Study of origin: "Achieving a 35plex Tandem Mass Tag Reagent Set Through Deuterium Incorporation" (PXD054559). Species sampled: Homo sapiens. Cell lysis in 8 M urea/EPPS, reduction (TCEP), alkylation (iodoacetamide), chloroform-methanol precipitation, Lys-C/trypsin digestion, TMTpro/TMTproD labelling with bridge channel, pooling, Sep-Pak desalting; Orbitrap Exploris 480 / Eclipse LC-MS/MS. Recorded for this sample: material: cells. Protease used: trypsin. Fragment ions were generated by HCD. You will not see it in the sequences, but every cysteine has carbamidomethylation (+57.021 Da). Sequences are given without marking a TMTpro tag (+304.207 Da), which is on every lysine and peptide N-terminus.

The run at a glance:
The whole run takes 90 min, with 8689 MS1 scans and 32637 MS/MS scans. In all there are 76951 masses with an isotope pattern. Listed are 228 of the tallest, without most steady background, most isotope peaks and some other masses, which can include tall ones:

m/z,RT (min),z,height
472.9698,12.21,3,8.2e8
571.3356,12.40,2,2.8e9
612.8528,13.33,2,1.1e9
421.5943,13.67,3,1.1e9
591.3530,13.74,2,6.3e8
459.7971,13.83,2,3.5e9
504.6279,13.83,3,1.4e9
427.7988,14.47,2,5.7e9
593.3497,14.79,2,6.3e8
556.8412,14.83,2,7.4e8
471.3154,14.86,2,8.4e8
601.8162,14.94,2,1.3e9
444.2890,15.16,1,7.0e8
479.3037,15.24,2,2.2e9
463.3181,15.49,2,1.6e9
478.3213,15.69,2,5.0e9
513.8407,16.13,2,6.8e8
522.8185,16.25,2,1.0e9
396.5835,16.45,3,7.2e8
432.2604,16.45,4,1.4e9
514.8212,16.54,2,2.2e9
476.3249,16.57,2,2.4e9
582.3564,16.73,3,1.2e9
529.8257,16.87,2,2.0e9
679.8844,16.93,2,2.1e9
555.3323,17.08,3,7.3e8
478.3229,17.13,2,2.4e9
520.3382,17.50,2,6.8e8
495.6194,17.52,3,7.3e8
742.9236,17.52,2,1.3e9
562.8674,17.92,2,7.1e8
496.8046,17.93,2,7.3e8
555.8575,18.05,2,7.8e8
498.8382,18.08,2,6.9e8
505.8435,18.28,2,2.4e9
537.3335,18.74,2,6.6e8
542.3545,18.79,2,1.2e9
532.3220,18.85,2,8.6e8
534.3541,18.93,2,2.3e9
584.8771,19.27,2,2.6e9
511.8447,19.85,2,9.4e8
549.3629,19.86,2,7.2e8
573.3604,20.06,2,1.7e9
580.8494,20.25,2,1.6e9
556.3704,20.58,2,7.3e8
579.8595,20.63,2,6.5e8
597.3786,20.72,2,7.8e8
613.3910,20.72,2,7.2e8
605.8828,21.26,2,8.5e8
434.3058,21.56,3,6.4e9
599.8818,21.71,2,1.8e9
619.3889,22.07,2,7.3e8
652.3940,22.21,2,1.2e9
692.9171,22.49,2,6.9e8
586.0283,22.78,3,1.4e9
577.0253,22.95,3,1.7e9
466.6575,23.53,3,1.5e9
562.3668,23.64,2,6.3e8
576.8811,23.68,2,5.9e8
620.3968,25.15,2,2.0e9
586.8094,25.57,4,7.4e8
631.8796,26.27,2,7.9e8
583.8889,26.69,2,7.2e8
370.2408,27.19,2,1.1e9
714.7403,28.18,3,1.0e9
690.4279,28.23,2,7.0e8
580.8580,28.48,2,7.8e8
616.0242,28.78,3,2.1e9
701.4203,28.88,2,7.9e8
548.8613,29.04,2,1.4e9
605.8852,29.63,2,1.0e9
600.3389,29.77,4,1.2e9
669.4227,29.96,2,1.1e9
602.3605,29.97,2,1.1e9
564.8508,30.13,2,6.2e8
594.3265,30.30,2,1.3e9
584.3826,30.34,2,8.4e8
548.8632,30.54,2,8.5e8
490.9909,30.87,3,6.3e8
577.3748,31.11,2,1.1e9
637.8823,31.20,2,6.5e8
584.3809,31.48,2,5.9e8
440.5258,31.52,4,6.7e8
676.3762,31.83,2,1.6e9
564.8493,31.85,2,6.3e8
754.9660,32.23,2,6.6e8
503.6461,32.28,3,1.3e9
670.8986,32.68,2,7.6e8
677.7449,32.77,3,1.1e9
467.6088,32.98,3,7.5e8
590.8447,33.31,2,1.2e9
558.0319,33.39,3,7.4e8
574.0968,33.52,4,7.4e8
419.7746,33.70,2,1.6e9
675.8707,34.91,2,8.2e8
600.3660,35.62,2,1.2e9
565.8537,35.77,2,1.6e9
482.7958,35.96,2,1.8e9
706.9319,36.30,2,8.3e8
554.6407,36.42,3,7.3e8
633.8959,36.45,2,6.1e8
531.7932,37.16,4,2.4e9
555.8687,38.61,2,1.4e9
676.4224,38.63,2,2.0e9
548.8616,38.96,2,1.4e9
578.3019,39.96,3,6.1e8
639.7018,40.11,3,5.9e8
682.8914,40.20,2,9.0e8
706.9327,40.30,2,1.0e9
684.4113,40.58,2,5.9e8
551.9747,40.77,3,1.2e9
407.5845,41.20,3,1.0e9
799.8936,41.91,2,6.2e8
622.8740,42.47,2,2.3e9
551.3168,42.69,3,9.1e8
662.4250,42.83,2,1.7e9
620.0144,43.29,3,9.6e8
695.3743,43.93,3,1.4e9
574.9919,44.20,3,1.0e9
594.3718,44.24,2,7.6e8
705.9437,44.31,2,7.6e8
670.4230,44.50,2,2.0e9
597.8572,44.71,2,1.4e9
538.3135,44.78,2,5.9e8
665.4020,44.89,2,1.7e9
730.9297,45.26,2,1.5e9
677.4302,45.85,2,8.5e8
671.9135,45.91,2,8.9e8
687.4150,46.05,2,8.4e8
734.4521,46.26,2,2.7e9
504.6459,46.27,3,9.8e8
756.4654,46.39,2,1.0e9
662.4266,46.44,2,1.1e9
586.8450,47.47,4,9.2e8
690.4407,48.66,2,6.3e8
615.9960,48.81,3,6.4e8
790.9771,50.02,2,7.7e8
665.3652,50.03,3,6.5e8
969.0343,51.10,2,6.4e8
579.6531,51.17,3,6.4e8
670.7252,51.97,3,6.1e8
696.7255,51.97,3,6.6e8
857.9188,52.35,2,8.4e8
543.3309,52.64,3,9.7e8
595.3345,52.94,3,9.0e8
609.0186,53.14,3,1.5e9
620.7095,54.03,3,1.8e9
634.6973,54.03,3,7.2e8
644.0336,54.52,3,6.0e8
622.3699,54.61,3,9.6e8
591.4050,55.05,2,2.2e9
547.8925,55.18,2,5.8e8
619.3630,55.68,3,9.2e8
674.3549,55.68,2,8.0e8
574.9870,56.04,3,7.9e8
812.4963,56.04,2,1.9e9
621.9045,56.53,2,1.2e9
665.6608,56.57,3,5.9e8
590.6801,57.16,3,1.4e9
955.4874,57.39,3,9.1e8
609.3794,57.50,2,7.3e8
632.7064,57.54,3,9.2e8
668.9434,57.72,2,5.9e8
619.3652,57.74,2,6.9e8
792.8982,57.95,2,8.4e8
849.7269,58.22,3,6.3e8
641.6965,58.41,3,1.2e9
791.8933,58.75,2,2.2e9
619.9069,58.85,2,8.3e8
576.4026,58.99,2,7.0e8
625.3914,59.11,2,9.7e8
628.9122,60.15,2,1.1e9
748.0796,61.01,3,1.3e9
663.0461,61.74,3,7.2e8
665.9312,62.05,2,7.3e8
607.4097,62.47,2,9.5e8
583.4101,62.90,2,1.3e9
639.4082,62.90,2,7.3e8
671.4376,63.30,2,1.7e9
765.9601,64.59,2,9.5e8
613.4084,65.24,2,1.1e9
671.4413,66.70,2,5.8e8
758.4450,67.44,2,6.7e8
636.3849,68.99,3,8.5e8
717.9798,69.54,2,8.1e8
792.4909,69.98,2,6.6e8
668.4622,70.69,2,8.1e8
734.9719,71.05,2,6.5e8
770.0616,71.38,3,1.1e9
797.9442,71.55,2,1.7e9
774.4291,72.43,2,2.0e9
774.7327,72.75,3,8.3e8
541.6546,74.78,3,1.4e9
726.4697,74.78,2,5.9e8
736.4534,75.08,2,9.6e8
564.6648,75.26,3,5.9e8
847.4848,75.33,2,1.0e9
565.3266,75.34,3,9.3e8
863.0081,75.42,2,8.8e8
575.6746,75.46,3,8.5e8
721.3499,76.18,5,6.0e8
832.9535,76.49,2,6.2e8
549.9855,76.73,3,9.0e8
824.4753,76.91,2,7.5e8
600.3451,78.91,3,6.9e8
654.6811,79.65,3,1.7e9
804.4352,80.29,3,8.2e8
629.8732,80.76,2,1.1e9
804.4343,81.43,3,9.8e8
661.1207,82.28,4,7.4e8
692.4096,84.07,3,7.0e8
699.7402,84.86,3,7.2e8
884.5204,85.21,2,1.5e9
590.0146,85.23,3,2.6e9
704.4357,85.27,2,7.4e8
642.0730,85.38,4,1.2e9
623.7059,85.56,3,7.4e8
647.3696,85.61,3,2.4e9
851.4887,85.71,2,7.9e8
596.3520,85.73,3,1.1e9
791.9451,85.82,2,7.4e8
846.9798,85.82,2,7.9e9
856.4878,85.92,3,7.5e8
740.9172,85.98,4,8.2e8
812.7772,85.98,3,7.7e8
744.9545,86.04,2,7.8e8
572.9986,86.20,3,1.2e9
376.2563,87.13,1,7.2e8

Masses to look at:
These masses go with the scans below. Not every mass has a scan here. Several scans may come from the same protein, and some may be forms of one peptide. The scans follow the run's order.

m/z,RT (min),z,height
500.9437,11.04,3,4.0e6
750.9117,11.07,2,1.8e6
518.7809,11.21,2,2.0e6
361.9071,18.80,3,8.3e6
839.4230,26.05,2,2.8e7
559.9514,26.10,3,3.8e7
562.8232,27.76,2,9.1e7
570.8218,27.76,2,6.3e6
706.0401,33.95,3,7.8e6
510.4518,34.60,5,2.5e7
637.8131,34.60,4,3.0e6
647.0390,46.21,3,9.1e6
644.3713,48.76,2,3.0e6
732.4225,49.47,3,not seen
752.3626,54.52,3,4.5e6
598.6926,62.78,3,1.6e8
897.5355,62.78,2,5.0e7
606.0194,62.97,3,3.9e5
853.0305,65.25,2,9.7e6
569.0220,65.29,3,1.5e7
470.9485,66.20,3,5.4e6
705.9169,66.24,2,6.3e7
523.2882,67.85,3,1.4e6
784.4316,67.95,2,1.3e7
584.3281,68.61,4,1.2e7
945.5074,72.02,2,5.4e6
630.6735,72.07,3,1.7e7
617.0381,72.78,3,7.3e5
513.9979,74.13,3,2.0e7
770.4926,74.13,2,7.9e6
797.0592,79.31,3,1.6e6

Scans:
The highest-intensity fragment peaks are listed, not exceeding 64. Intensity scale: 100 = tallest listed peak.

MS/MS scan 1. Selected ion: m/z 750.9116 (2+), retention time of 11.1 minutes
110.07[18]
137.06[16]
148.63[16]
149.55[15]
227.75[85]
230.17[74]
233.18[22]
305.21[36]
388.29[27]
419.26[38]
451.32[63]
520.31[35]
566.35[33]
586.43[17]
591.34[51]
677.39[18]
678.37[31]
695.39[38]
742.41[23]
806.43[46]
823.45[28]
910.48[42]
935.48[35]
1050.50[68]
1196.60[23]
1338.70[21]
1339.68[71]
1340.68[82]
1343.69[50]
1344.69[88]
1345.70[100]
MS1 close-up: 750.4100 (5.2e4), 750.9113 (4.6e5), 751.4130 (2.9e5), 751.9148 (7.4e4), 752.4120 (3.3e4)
Best match: NTASQEDK, high
What each peak is: 1050.50 b7, 451.32 y1, 591.34 b3, 806.43 b5, 910.48 y5, 695.39 y3, 419.26 b1, 305.21 intact tag, 520.31 b2, 935.48 b6, 566.35 y2, 678.37 b4, 823.45 y4, 742.41 parent-NH3++

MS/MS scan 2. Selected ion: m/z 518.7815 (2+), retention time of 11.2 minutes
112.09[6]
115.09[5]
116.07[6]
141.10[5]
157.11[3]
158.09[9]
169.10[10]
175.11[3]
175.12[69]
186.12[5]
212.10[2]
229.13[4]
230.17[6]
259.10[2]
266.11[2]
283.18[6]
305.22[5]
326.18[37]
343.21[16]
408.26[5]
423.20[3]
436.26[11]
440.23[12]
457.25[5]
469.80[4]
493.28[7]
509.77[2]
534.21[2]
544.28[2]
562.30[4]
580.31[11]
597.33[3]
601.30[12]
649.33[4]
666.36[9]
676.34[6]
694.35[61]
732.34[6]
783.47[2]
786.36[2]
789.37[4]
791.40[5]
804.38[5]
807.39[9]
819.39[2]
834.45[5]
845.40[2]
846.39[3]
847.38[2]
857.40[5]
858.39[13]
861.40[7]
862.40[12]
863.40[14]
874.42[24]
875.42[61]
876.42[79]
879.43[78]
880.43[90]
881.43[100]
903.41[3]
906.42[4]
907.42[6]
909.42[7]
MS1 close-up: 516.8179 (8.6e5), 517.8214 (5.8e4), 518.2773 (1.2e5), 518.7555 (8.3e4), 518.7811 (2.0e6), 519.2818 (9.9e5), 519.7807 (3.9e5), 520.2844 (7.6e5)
Best match: MGSNPAR, high
What each peak is: 175.12 y1, 694.35 b4, 326.18 y3-NH3, 343.21 y3, 601.30 y6, 440.23 y4-NH3, 580.31 b3, 436.26 b1, 666.36 a4, 158.09 y1-NH3, 493.28 b2, 676.34 b4-H2O, 112.09 immonium R-NH3, 457.25 y4, 305.22 intact tag, 791.40 b5, 408.26 a1, 562.30 b3-H2O, 229.13 y4++, 157.11 y1-H2O, 544.28 y5, 509.77 parent-H2O++, 259.10 internal GSN

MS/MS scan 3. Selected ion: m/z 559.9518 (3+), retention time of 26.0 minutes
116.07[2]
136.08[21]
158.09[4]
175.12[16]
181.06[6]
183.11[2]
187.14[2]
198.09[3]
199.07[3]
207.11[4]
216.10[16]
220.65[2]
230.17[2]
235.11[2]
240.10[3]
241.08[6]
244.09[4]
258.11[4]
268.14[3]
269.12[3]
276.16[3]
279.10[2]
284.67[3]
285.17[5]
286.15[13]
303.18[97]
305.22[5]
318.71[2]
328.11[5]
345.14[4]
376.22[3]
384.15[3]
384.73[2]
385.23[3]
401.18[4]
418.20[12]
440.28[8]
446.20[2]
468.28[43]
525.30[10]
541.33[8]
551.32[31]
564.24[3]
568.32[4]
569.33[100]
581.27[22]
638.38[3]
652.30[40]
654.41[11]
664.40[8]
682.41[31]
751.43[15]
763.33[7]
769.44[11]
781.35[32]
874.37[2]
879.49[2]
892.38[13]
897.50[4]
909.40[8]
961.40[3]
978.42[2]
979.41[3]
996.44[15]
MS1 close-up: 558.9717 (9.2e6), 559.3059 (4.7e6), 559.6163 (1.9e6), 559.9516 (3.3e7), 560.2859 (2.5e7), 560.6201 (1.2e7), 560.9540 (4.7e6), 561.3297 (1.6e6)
Best match: YTISQEAYDQR, high
What each peak is: 569.33 b2, 303.18 y2, 468.28 b1, 652.30 y5, 781.35 y6, 551.32 b2-H2O, 682.41 b3, 581.27 y4, 136.08 immonium Y, 175.12 y1, 216.10 internal SQ, 751.43 b4-H2O, 996.44 y8, 892.38 y7-NH3, 286.15 y2-NH3, 418.20 y3, 654.41 a3, 769.44 b4, 664.40 b3-H2O, 440.28 a1, 909.40 y7, 541.33 a2, 763.33 y6-H2O, 305.22 intact tag, 285.17 y2-H2O, 345.14 internal SQE, 401.18 y3-NH3, 244.09 internal DQ, 258.11 internal QE, 158.09 y1-NH3, 207.11 internal AY-CO, 897.50 b5, 564.24 y4-NH3, 979.41 y8-NH3, 240.10 internal QE-H2O, 198.09 internal SQ-H2O, 446.20 y7-H2O++, 279.10 internal YD, 879.49 b5-H2O, 235.11 internal AY, 978.42 y8-H2O

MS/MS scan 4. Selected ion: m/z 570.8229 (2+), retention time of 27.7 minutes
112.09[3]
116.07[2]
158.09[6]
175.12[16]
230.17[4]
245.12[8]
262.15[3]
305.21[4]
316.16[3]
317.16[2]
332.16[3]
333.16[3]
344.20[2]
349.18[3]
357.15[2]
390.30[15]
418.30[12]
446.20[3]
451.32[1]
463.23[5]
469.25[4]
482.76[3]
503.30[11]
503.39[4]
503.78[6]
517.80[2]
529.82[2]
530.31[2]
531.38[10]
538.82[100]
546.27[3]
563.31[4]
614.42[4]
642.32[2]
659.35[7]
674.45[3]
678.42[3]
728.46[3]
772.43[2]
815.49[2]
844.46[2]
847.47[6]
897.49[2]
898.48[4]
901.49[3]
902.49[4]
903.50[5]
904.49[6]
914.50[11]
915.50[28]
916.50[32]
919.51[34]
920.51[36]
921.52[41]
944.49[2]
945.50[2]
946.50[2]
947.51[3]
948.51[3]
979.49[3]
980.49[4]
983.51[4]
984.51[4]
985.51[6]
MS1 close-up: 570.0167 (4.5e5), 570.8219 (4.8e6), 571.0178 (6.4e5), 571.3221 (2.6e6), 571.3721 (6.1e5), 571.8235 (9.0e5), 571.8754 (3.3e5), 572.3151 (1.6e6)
Best match: ILM[+15.9949]NSSR, high
What each peak is: 538.82 parent-CH4SO++, 175.12 y1, 390.30 a1, 418.30 b1, 531.38 b2, 245.12 y2-NH3, 659.35 y6-CH4SO, 158.09 y1-NH3, 463.23 y4, 305.21 intact tag, 614.42 b3-CH4SO, 503.39 a2, 262.15 y2, 728.46 b4-CH4SO, 948.51 b6-H2O, 446.20 y4-NH3, 546.27 y5-CH4SO, 349.18 y3, 332.16 y3-NH3, 112.09 immonium R-NH3, 678.42 b3, 815.49 b5-CH4SO

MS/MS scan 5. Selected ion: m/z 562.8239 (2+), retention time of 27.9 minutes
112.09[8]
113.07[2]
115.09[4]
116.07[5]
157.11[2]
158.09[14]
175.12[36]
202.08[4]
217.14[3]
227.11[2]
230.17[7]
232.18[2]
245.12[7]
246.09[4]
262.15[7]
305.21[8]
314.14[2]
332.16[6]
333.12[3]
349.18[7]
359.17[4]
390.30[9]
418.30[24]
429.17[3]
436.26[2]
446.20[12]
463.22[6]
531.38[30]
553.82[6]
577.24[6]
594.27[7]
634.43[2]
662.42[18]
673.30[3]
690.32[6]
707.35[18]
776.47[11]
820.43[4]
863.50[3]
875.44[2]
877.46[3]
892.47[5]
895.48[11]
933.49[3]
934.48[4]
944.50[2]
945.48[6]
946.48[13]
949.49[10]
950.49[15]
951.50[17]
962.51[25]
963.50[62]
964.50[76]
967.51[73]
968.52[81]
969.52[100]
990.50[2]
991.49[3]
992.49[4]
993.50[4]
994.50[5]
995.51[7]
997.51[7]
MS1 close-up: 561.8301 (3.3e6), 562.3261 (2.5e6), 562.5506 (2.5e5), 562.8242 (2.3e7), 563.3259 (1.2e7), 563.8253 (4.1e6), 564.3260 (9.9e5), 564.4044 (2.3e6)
Relative to scan 4, this peptide measures about 16.00 Da lighter. Recurring here: scan 4's b1, b2, y1, y2, y3 and y4. Moved by the same mass: that scan's b3 to 662.42.
Best match: ILMNSSR, high
What each peak is: 175.12 y1, 531.38 b2, 418.30 b1, 707.35 y6, 662.42 b3, 158.09 y1-NH3, 446.20 y4-NH3, 776.47 b4, 390.30 a1, 305.21 intact tag, 112.09 immonium R-NH3, 245.12 y2-NH3, 262.15 y2, 594.27 y5, 349.18 y3, 690.32 y6-NH3, 332.16 y3-NH3, 577.24 y5-NH3, 463.22 y4, 553.82 parent-H2O++, 359.17 internal LMN, 863.50 b5, 333.12 internal MNS, 157.11 y1-H2O, 634.43 a3

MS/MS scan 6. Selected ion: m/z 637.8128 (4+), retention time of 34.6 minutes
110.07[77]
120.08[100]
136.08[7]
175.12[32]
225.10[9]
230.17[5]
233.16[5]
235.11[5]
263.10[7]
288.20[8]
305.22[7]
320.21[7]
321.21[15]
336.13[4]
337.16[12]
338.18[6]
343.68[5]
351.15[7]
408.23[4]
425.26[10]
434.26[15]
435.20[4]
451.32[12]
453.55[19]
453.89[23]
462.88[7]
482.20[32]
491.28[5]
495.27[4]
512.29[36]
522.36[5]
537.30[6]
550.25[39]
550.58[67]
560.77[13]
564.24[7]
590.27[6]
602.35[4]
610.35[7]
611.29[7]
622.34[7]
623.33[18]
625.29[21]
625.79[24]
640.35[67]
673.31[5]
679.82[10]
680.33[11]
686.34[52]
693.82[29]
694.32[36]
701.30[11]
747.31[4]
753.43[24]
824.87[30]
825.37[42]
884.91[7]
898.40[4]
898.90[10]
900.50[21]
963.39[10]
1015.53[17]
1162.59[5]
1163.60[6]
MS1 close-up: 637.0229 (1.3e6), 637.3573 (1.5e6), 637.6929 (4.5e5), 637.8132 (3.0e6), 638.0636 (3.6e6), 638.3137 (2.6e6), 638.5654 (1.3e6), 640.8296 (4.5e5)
Best match: EHDYRDEHFDFIQSHIR, high
What each peak is: 120.08 immonium F, 110.07 immonium H, 550.58 b10+++ 13C, 640.35 y5, 686.34 b3, 825.37 b10++ 13C, 550.25 b10+++, 694.32 b8++ 13C, 512.29 y4, 175.12 y1, 824.87 b10++, 693.82 b8++, 625.79 b7++ 13C, 753.43 y6, 625.29 b7++, 900.50 y7, 623.33 y5-NH3, 1015.53 y8, 434.26 b1, 560.77 b6++, 425.26 y3, 225.10 internal SH, 288.20 y2, 462.88 b8+++, 136.08 immonium Y, 305.22 intact tag, 263.10 internal FD, 622.34 y5-H2O, 564.24 internal YRDE, 338.18 internal SHI, 1163.60 y9 13C, 343.68 b3++, 1162.59 y9, 235.11 internal FD-CO, 435.20 internal DYR, 898.40 b11++, 495.27 y4-NH3, 408.23 y3-NH3

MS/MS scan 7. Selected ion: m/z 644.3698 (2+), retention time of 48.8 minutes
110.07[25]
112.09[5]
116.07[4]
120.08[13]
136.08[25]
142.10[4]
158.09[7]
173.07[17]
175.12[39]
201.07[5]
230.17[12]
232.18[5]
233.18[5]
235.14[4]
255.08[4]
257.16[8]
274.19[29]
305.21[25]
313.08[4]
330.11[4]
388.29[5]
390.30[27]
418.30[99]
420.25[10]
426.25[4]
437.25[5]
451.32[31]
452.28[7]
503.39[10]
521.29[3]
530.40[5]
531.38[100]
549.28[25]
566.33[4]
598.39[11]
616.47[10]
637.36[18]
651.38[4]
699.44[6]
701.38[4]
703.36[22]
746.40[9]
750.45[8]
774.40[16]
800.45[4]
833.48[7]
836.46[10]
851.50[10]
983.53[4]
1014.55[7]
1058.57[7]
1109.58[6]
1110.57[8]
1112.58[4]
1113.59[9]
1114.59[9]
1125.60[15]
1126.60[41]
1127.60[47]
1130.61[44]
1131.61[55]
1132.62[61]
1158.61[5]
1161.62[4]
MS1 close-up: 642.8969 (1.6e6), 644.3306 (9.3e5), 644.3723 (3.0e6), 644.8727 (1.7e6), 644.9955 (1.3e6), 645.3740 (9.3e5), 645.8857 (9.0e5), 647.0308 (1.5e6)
Best match: FGQLTYVR, fairly high
What each peak is: 175.12 y1, 274.19 y2, 305.21 intact tag, 136.08 immonium Y, 637.36 b3, 120.08 immonium F, 851.50 b5, 836.46 y7, 257.16 y2-NH3, 750.45 b4, 833.48 b5-H2O, 1014.55 b6, 452.28 b1, 158.09 y1-NH3, 437.25 y3, 112.09 immonium R-NH3, 651.38 y5

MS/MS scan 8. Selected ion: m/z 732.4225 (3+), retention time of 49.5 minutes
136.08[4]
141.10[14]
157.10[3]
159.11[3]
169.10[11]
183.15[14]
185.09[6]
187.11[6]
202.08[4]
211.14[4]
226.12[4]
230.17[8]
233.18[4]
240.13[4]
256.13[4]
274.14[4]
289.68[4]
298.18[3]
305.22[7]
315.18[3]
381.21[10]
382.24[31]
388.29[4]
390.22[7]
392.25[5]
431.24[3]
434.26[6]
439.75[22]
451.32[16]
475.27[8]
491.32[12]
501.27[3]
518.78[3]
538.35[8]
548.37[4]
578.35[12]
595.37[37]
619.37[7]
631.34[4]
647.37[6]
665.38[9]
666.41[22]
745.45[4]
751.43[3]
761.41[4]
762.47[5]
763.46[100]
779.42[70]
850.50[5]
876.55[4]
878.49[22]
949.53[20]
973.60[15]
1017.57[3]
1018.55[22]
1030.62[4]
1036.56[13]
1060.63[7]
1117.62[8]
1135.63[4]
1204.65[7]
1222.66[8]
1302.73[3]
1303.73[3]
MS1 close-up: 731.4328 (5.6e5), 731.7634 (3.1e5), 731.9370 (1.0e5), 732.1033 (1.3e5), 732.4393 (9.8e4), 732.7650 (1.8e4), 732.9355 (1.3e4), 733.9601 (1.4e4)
Best match: SVSSNVASVSPIPAGSK, high
What each peak is: 763.46 y5, 779.42 b5, 595.37 y3, 382.24 y5++, 878.49 b6, 1018.55 b8-H2O, 666.41 y4, 949.53 b7, 451.32 y1, 973.60 y7, 183.15 internal PI-CO, 141.10 internal PA-CO, 1036.56 b8, 491.32 b2, 578.35 b3, 169.10 internal PA, 665.38 b4, 1222.66 b10, 538.35 y2, 1117.62 b9-H2O, 1204.65 b10-H2O, 1060.63 y8, 305.22 intact tag, 647.37 b4-H2O, 185.09 internal SP, 187.11 internal VS, 850.50 a6, 392.25 b1, 211.14 internal PI, 256.13 internal VSS-H2O, 289.68 y3-NH3++, 745.45 y5-H2O, 1135.63 b9, 202.08 internal SN, 876.55 y6, 274.14 internal VSS, 761.41 b5-H2O, 226.12 internal PAG, 157.10 internal SP-CO, 159.11 internal VS-CO, 298.18 internal SPI, 751.43 a5

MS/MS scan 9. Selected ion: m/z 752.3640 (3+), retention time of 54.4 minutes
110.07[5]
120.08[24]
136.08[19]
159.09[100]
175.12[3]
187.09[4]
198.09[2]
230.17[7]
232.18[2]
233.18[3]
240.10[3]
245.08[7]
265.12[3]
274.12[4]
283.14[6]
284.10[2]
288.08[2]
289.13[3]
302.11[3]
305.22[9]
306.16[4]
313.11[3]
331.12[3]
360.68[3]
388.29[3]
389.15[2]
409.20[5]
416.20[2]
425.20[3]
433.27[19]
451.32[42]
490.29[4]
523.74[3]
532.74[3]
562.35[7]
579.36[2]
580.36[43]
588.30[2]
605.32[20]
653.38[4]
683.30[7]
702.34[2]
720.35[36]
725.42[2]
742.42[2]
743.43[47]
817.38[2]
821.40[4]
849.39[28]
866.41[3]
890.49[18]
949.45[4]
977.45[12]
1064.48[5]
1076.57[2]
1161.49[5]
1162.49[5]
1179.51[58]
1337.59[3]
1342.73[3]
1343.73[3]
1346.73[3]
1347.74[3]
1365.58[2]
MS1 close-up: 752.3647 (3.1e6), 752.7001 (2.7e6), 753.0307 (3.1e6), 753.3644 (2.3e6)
Best match: QGDDEQSDWFYEK, high
What each peak is: 159.09 immonium W, 1179.51 b8, 743.43 y3, 580.36 y2, 451.32 y1, 720.35 b4, 849.39 b5, 120.08 immonium F, 605.32 b3, 433.27 b1, 136.08 immonium Y, 890.49 y4, 977.45 b6, 305.22 intact tag, 245.08 internal DE, 562.35 y2-H2O, 1162.49 b8-NH3, 1161.49 b8-H2O, 1064.48 b7, 821.40 a5, 490.29 b2, 274.12 internal DW-CO, 949.45 a6, 302.11 internal DW, 313.11 internal QSD-H2O, 331.12 internal QSD, 1337.59 a9, 588.30 b3-NH3, 1365.58 b9, 1076.57 y5, 389.15 internal SDW, 288.08 internal GDD, 725.42 y3-H2O, 702.34 b4-H2O

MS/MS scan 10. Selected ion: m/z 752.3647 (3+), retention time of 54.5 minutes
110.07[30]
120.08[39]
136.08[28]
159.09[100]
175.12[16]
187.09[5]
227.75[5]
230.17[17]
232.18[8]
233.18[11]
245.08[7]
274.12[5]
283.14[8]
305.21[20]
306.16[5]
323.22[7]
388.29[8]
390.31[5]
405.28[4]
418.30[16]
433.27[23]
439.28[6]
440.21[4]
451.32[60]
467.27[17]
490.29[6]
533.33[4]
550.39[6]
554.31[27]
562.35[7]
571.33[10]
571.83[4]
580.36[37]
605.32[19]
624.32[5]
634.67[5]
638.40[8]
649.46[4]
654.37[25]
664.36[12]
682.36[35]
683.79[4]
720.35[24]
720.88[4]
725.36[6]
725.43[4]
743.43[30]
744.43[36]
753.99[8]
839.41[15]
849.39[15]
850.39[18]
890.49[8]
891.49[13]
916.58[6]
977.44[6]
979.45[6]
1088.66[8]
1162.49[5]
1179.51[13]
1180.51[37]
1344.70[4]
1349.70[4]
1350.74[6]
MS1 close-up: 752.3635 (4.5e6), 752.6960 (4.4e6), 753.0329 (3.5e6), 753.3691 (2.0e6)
Same precursor as scan 9 and at about the same time. Shared peaks include scan 9's b4, b5, b6, b8, y1, y2, y3 and y4.
Best match: QGDDEQSDWFYEK, high
What each peak is: 159.09 immonium W, 451.32 y1, 120.08 immonium F, 580.36 y2, 743.43 y3, 136.08 immonium Y, 720.35 b4, 433.27 b1, 305.21 intact tag, 605.32 b3, 849.39 b5, 1179.51 b8, 890.49 y4, 562.35 y2-H2O, 245.08 internal DE, 977.44 b6, 490.29 b2, 1162.49 b8-NH3, 405.28 a1

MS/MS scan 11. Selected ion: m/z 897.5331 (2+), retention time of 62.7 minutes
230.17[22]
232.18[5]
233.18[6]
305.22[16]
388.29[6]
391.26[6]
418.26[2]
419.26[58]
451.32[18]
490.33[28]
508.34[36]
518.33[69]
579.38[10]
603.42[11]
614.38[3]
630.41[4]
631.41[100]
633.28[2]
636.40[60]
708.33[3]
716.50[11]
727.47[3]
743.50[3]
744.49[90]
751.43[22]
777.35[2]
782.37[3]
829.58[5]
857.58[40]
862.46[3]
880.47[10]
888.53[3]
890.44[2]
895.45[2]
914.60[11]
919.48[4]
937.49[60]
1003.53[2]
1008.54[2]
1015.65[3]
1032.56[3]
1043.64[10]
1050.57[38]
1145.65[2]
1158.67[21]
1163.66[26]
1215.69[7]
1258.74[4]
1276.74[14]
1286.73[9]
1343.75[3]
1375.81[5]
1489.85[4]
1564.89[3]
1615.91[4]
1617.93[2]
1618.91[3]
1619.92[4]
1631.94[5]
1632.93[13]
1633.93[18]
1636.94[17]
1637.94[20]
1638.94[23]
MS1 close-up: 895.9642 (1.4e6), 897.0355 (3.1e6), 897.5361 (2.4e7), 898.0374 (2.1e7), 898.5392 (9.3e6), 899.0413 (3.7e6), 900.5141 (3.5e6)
Best match: NVLLLGEDGAGK, high
What each peak is: 631.41 b3, 744.49 b4, 518.33 b2, 636.40 y4, 937.49 y7, 419.26 b1, 857.58 b5, 1050.57 y8, 508.34 y2, 490.33 a2, 1163.66 y9, 751.43 y5, 1158.67 b8, 451.32 y1, 305.22 intact tag, 1276.74 y10, 603.42 a3, 716.50 a4, 914.60 b6, 880.47 y6, 1043.64 b7, 579.38 y3, 1286.73 b10, 1215.69 b9, 391.26 a1, 1375.81 y11, 829.58 a5, 919.48 y7-H2O, 1258.74 y10-H2O, 888.53 parent-H2O++, 614.38 b3-NH3, 1343.75 b11, 862.46 y6-H2O, 1032.56 y8-H2O, 1015.65 a7, 727.47 b4-NH3, 1145.65 y9-H2O

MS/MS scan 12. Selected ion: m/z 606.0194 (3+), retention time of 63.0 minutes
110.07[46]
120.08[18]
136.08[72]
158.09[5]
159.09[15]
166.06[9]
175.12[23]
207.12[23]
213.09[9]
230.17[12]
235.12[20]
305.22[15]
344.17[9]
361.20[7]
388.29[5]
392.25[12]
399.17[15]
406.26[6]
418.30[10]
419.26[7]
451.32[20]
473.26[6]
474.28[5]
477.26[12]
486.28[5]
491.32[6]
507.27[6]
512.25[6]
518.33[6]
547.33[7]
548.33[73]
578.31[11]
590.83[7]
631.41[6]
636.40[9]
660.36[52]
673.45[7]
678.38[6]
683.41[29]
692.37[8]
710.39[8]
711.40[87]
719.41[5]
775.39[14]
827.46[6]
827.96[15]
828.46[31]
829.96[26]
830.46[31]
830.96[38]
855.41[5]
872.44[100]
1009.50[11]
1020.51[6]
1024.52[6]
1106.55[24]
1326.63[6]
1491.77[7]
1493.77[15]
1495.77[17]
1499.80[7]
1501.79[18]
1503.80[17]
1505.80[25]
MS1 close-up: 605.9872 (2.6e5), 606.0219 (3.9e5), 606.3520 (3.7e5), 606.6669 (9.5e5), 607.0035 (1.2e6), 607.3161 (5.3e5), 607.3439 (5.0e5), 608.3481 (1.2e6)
Best match: NVLLLGEDGAGK, carrying a sodium ion in place of a proton (+21.982 Da) at an undetermined site, low
What each peak is: 451.32 y1, 305.22 intact tag, 636.40 y4, 419.26 b1, 518.33 b2, 631.41 b3, 491.32 y2-NH3

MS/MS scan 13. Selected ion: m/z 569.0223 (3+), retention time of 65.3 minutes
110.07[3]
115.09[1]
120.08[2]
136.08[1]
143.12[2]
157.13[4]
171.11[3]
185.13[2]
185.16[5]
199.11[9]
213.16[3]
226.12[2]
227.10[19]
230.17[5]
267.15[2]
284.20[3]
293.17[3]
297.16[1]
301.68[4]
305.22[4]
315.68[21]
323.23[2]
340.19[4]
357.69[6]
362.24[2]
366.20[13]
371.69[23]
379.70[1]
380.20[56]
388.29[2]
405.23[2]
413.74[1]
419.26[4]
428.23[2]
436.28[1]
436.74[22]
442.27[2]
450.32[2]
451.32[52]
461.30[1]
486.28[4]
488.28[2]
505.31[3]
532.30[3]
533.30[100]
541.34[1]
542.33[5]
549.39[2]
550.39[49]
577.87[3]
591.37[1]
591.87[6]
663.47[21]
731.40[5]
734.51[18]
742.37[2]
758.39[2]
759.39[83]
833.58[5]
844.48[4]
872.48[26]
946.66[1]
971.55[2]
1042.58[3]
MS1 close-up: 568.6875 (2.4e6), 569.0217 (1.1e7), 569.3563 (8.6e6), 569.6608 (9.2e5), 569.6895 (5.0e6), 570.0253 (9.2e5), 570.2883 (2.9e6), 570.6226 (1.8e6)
Best match: GGNPELVALVK, high
What each peak is: 533.30 b3, 759.39 b5, 451.32 y1, 550.39 y2, 872.48 b6, 663.47 y3, 227.10 internal PE, 734.51 y4, 199.11 internal PE-CO, 731.40 a5, 185.16 internal LV-CO, 833.58 y5, 419.26 b2, 305.22 intact tag, 844.48 a6, 157.13 internal AL-CO, 340.19 internal PEL, 213.16 internal LV, 284.20 internal LVA, 505.31 a3, 1042.58 b8, 171.11 internal VA, 971.55 b7, 185.13 internal AL, 143.12 internal VA-CO, 742.37 b5-NH3, 362.24 b1, 946.66 y6

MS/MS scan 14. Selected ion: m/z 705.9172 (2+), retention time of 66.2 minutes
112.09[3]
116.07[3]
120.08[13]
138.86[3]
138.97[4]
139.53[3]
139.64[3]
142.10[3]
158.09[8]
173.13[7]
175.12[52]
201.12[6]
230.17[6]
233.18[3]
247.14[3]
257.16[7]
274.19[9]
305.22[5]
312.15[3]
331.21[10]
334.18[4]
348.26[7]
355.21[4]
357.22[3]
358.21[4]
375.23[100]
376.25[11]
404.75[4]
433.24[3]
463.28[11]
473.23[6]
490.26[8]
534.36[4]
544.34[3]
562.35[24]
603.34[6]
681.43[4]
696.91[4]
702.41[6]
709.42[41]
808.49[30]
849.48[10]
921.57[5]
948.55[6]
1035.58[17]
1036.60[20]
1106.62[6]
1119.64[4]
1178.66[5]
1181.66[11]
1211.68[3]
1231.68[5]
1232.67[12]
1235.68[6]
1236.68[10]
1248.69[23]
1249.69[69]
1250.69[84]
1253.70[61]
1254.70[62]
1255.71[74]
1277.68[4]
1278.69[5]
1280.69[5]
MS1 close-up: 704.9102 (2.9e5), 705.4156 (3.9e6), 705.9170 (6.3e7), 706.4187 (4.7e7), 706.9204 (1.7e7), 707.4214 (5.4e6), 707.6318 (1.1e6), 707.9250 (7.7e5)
Best match: ASVFVLDTVR, high
What each peak is: 375.23 y3, 175.12 y1, 709.42 b4, 808.49 b5, 562.35 b3, 1036.60 b7, 1035.58 y9, 120.08 immonium F, 463.28 b2, 376.25 b1, 849.48 y7, 274.19 y2, 490.26 y4, 158.09 y1-NH3, 173.13 internal TV-CO, 257.16 y2-NH3, 348.26 a1, 603.34 y5, 473.23 y4-NH3, 948.55 y8, 201.12 internal TV, 702.41 y6, 921.57 b6, 305.22 intact tag, 358.21 y3-NH3, 534.36 a3, 1119.64 b8-H2O, 334.18 internal SVF, 696.91 parent-H2O++, 681.43 a4, 247.14 internal VF, 544.34 b3-H2O, 433.24 internal SVFV, 112.09 immonium R-NH3, 357.22 y3-H2O

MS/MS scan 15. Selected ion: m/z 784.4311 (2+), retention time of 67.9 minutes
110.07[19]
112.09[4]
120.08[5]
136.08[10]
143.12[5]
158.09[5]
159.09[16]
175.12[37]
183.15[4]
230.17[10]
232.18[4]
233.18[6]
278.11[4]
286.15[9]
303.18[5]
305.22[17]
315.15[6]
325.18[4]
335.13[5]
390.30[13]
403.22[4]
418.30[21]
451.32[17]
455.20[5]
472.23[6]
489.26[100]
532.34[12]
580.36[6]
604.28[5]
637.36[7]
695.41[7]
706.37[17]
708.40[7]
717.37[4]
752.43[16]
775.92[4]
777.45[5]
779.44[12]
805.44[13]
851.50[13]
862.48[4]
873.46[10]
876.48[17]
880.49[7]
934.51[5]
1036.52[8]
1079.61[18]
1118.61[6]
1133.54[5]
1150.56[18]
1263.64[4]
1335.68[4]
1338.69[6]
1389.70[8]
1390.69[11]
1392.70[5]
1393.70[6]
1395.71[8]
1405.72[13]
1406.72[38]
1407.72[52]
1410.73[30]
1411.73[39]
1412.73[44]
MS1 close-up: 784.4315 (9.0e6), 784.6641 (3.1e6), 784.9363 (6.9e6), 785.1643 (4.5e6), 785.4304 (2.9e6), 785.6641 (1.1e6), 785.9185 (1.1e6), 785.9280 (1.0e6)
Best match: INYGVLDWQR, high
What each peak is: 489.26 y3, 175.12 y1, 418.30 b1, 1079.61 b7, 1150.56 y9, 305.22 intact tag, 752.43 b4, 159.09 immonium W, 851.50 b5, 390.30 a1, 532.34 b2, 873.46 y7, 136.08 immonium Y, 286.15 y2-NH3, 1036.52 y8, 695.41 b3, 315.15 internal WQ, 472.23 y3-NH3, 1133.54 y9-NH3, 604.28 y4, 303.18 y2, 158.09 y1-NH3, 335.13 internal NYG, 112.09 immonium R-NH3, 717.37 y5, 775.92 parent-NH3++, 278.11 internal NY

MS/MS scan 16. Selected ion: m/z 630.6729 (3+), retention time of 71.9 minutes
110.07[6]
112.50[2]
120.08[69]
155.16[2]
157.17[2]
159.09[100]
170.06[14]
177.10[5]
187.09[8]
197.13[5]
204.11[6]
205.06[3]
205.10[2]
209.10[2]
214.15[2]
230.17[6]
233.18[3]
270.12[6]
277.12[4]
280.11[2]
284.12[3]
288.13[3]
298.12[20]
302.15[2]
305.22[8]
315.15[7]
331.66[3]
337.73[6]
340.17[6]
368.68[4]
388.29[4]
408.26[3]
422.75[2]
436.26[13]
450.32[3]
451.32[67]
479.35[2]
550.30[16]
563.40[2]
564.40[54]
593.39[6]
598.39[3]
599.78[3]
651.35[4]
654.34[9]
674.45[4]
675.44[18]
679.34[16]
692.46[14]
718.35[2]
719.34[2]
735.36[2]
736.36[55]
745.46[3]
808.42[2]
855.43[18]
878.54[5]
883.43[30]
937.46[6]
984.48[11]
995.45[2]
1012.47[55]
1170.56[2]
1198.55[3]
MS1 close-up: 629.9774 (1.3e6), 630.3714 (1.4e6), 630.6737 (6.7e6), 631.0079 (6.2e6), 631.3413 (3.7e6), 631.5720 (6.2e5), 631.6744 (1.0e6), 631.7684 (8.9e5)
Best match: MNEGFEWQLK, high
What each peak is: 159.09 immonium W, 120.08 immonium F, 451.32 y1, 1012.47 b6, 736.36 b4, 564.40 y2, 883.43 b5, 675.44 y3-NH3, 855.43 a5, 550.30 b2, 679.34 b3, 692.46 y3, 436.26 b1, 984.48 a6, 305.22 intact tag, 315.15 internal WQ, 878.54 y4, 177.10 internal GF-CO, 651.35 a3, 277.12 internal FE, 674.45 y3-H2O, 408.26 a1, 1198.55 b7, 1170.56 a7, 719.34 b4-NH3, 718.35 b4-H2O, 995.45 b6-NH3, 205.10 internal GF

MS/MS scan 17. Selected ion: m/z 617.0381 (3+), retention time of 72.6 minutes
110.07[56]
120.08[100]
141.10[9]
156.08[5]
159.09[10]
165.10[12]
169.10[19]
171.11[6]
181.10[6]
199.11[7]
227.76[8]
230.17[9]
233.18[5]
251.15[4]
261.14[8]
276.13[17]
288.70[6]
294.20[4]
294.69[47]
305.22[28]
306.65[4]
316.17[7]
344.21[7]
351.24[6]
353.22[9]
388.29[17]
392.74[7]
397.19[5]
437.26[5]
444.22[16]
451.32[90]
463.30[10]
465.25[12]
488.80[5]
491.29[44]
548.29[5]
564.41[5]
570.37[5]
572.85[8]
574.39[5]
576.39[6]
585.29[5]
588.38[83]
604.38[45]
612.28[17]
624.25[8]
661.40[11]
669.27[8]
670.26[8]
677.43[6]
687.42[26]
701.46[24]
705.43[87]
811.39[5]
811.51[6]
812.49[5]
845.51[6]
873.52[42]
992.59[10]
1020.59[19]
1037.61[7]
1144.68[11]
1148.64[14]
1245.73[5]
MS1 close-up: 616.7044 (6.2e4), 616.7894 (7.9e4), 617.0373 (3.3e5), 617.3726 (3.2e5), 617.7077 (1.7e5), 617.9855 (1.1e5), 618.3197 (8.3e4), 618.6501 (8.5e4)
Best match: WITPAFQIHK, high
What each peak is: 120.08 immonium F, 451.32 y1, 705.43 b3, 588.38 y2, 110.07 immonium H, 294.69 y2++, 604.38 b2, 491.29 b1, 873.52 b5, 305.22 intact tag, 687.42 b3-H2O, 701.46 y3, 169.10 internal PA, 1020.59 b6, 276.13 internal FQ, 444.22 internal PAFQ, 1148.64 b7, 1144.68 y7, 992.59 a6, 159.09 immonium W, 463.30 a1, 141.10 internal PA-CO, 572.85 y7++, 199.11 internal TP, 316.17 internal PAF, 576.39 a2, 181.10 internal TP-H2O, 171.11 internal TP-CO, 811.51 y4-H2O, 677.43 a3, 351.24 y3++, 812.49 y4-NH3, 488.80 y5++, 570.37 y2-H2O, 1245.73 y8, 251.15 internal IH

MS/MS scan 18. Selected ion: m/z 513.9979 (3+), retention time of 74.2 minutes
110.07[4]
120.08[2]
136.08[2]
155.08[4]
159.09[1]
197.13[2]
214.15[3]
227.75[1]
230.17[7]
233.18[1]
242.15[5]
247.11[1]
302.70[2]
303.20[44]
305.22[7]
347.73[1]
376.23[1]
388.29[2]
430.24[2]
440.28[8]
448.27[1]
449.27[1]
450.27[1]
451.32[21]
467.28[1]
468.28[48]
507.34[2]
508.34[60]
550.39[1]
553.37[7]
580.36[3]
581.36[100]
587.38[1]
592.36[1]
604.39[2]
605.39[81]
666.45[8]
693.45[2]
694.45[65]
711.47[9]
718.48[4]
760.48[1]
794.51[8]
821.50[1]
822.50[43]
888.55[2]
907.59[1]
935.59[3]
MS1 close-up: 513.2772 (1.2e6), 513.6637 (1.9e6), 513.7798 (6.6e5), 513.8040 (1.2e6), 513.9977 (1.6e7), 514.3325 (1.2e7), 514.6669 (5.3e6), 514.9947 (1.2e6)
Best match: YLLQLPGK, high
What each peak is: 581.36 b2, 605.39 y3, 694.45 b3, 508.34 y2, 468.28 b1, 303.20 y3++, 822.50 b4, 451.32 y1, 794.51 a4, 440.28 a1, 666.45 a3, 305.22 intact tag, 553.37 a2, 242.15 internal LQ, 718.48 y4, 155.08 internal PG, 214.15 internal LQ-CO, 935.59 b5, 136.08 immonium Y, 907.59 a5, 587.38 y3-H2O

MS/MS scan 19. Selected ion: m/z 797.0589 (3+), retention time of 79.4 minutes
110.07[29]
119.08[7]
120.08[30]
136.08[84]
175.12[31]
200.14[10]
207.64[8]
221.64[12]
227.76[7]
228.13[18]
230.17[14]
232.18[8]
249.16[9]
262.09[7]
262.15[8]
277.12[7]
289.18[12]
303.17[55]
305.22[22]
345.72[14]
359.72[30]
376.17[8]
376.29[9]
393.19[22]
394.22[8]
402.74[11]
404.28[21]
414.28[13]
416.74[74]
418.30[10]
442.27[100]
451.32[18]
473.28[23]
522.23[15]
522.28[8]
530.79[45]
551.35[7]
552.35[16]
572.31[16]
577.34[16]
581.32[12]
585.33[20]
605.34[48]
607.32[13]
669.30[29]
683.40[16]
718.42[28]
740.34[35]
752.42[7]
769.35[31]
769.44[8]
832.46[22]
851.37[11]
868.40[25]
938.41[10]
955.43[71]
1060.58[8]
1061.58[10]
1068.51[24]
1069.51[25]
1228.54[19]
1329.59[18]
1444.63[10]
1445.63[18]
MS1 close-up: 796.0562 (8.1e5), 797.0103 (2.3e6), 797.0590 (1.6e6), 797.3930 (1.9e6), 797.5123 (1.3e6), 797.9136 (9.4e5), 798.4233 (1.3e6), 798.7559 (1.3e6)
Best match: HYLNLDTCLSQAFEMSR, high
What each peak is: 442.27 b1, 136.08 immonium Y, 416.74 b4++, 955.43 y8, 303.17 b2++, 605.34 b2, 530.79 b6++, 740.34 y6, 175.12 y1, 120.08 immonium F, 359.72 b3++, 669.30 y5, 110.07 immonium H, 718.42 b3, 1069.51 y9 13C, 868.40 y7, 1068.51 y9, 473.28 b5++, 393.19 y3, 832.46 b4, 305.22 intact tag, 1228.54 y10, 1329.59 y11, 228.13 internal LN, 1445.63 y12 13C, 572.31 b7-H2O++, 577.34 a2, 522.23 y4, 414.28 a1, 221.64 b1++, 581.32 b7++, 851.37 y7-NH3, 1061.58 b6 13C, 1444.63 y12, 200.14 internal LN-CO, 938.41 y8-NH3, 262.15 y2, 1060.58 b6, 522.28 b6-NH3++, 376.17 y3-NH3, 262.09 internal TC, 277.12 internal FE

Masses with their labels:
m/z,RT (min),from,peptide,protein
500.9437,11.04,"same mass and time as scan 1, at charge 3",NTASQEDK,DYNC1LI1
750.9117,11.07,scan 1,NTASQEDK,DYNC1LI1
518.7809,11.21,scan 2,MGSNPAR,GFM1
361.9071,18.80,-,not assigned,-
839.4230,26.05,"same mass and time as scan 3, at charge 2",YTISQEAYDQR,TBCB
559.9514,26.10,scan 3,YTISQEAYDQR,TBCB
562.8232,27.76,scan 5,ILMNSSR,GFM1
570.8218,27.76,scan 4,ILM[+15.9949]NSSR,GFM1
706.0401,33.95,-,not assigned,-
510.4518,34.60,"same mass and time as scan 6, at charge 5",EHDYRDEHFDFIQSHIR,DYNC1LI1
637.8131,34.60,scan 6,EHDYRDEHFDFIQSHIR,DYNC1LI1
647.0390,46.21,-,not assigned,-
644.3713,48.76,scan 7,FGQLTYVR,GFM1
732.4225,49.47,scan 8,SVSSNVASVSPIPAGSK,DYNC1LI1
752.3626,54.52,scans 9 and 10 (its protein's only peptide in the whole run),QGDDEQSDWFYEK,GPATCH2 (rests on one peptide)
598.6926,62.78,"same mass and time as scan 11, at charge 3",NVLLLGEDGAGK,DYNC1LI1
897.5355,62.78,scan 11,NVLLLGEDGAGK,DYNC1LI1
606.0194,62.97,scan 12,"NVLLLGEDGAGK, carrying a sodium ion in place of a proton (+21.982 Da) at an undetermined site (only a guess)","DYNC1LI1, if the peptide is right"
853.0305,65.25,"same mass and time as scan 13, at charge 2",GGNPELVALVK,GGPS1
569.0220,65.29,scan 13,GGNPELVALVK,GGPS1
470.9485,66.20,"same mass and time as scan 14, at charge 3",ASVFVLDTVR,POLE
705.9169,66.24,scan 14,ASVFVLDTVR,POLE
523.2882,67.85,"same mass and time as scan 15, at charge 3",INYGVLDWQR,POLE
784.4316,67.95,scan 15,INYGVLDWQR,POLE
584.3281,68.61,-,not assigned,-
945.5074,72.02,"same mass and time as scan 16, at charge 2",MNEGFEWQLK,DUSP12
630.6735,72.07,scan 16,MNEGFEWQLK,DUSP12
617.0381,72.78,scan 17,WITPAFQIHK,DUSP12
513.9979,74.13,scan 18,YLLQLPGK,GGPS1
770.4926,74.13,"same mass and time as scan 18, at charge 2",YLLQLPGK,GGPS1
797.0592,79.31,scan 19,HYLNLDTCLSQAFEMSR,POLE

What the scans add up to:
- Scans 1, 6, 8 and 11: 4 peptides of Cytoplasmic dynein 1 light intermediate chain 1 (DYNC1LI1, Q9Y6G9). These scans cover residues 69-80, 212-219, 256-272 and 412-428 of its 523 residues. Scan 12 may belong here too.
- Scans 2, 4, 5 and 7: 3 peptides of Elongation factor G, mitochondrial (GFM1, Q96RP9). These scans cover residues 179-185, 341-347 and 365-372 of its 751 residues.
- Scans 13 and 18: 2 peptides of Geranylgeranyl pyrophosphate synthase (GGPS1, O95749). These scans cover residues 18-25 and 279-289 of its 300 residues.
- Scans 14, 15 and 19: 3 peptides of DNA polymerase epsilon catalytic subunit A (POLE, Q07864). These scans cover residues 1510-1519, 1617-1626 and 1635-1651 of its 2286 residues.
- Scans 16 and 17: 2 peptides of Dual specificity protein phosphatase 12 (DUSP12, Q9UNI6). These scans cover residues 154-163 and 312-321 of its 340 residues.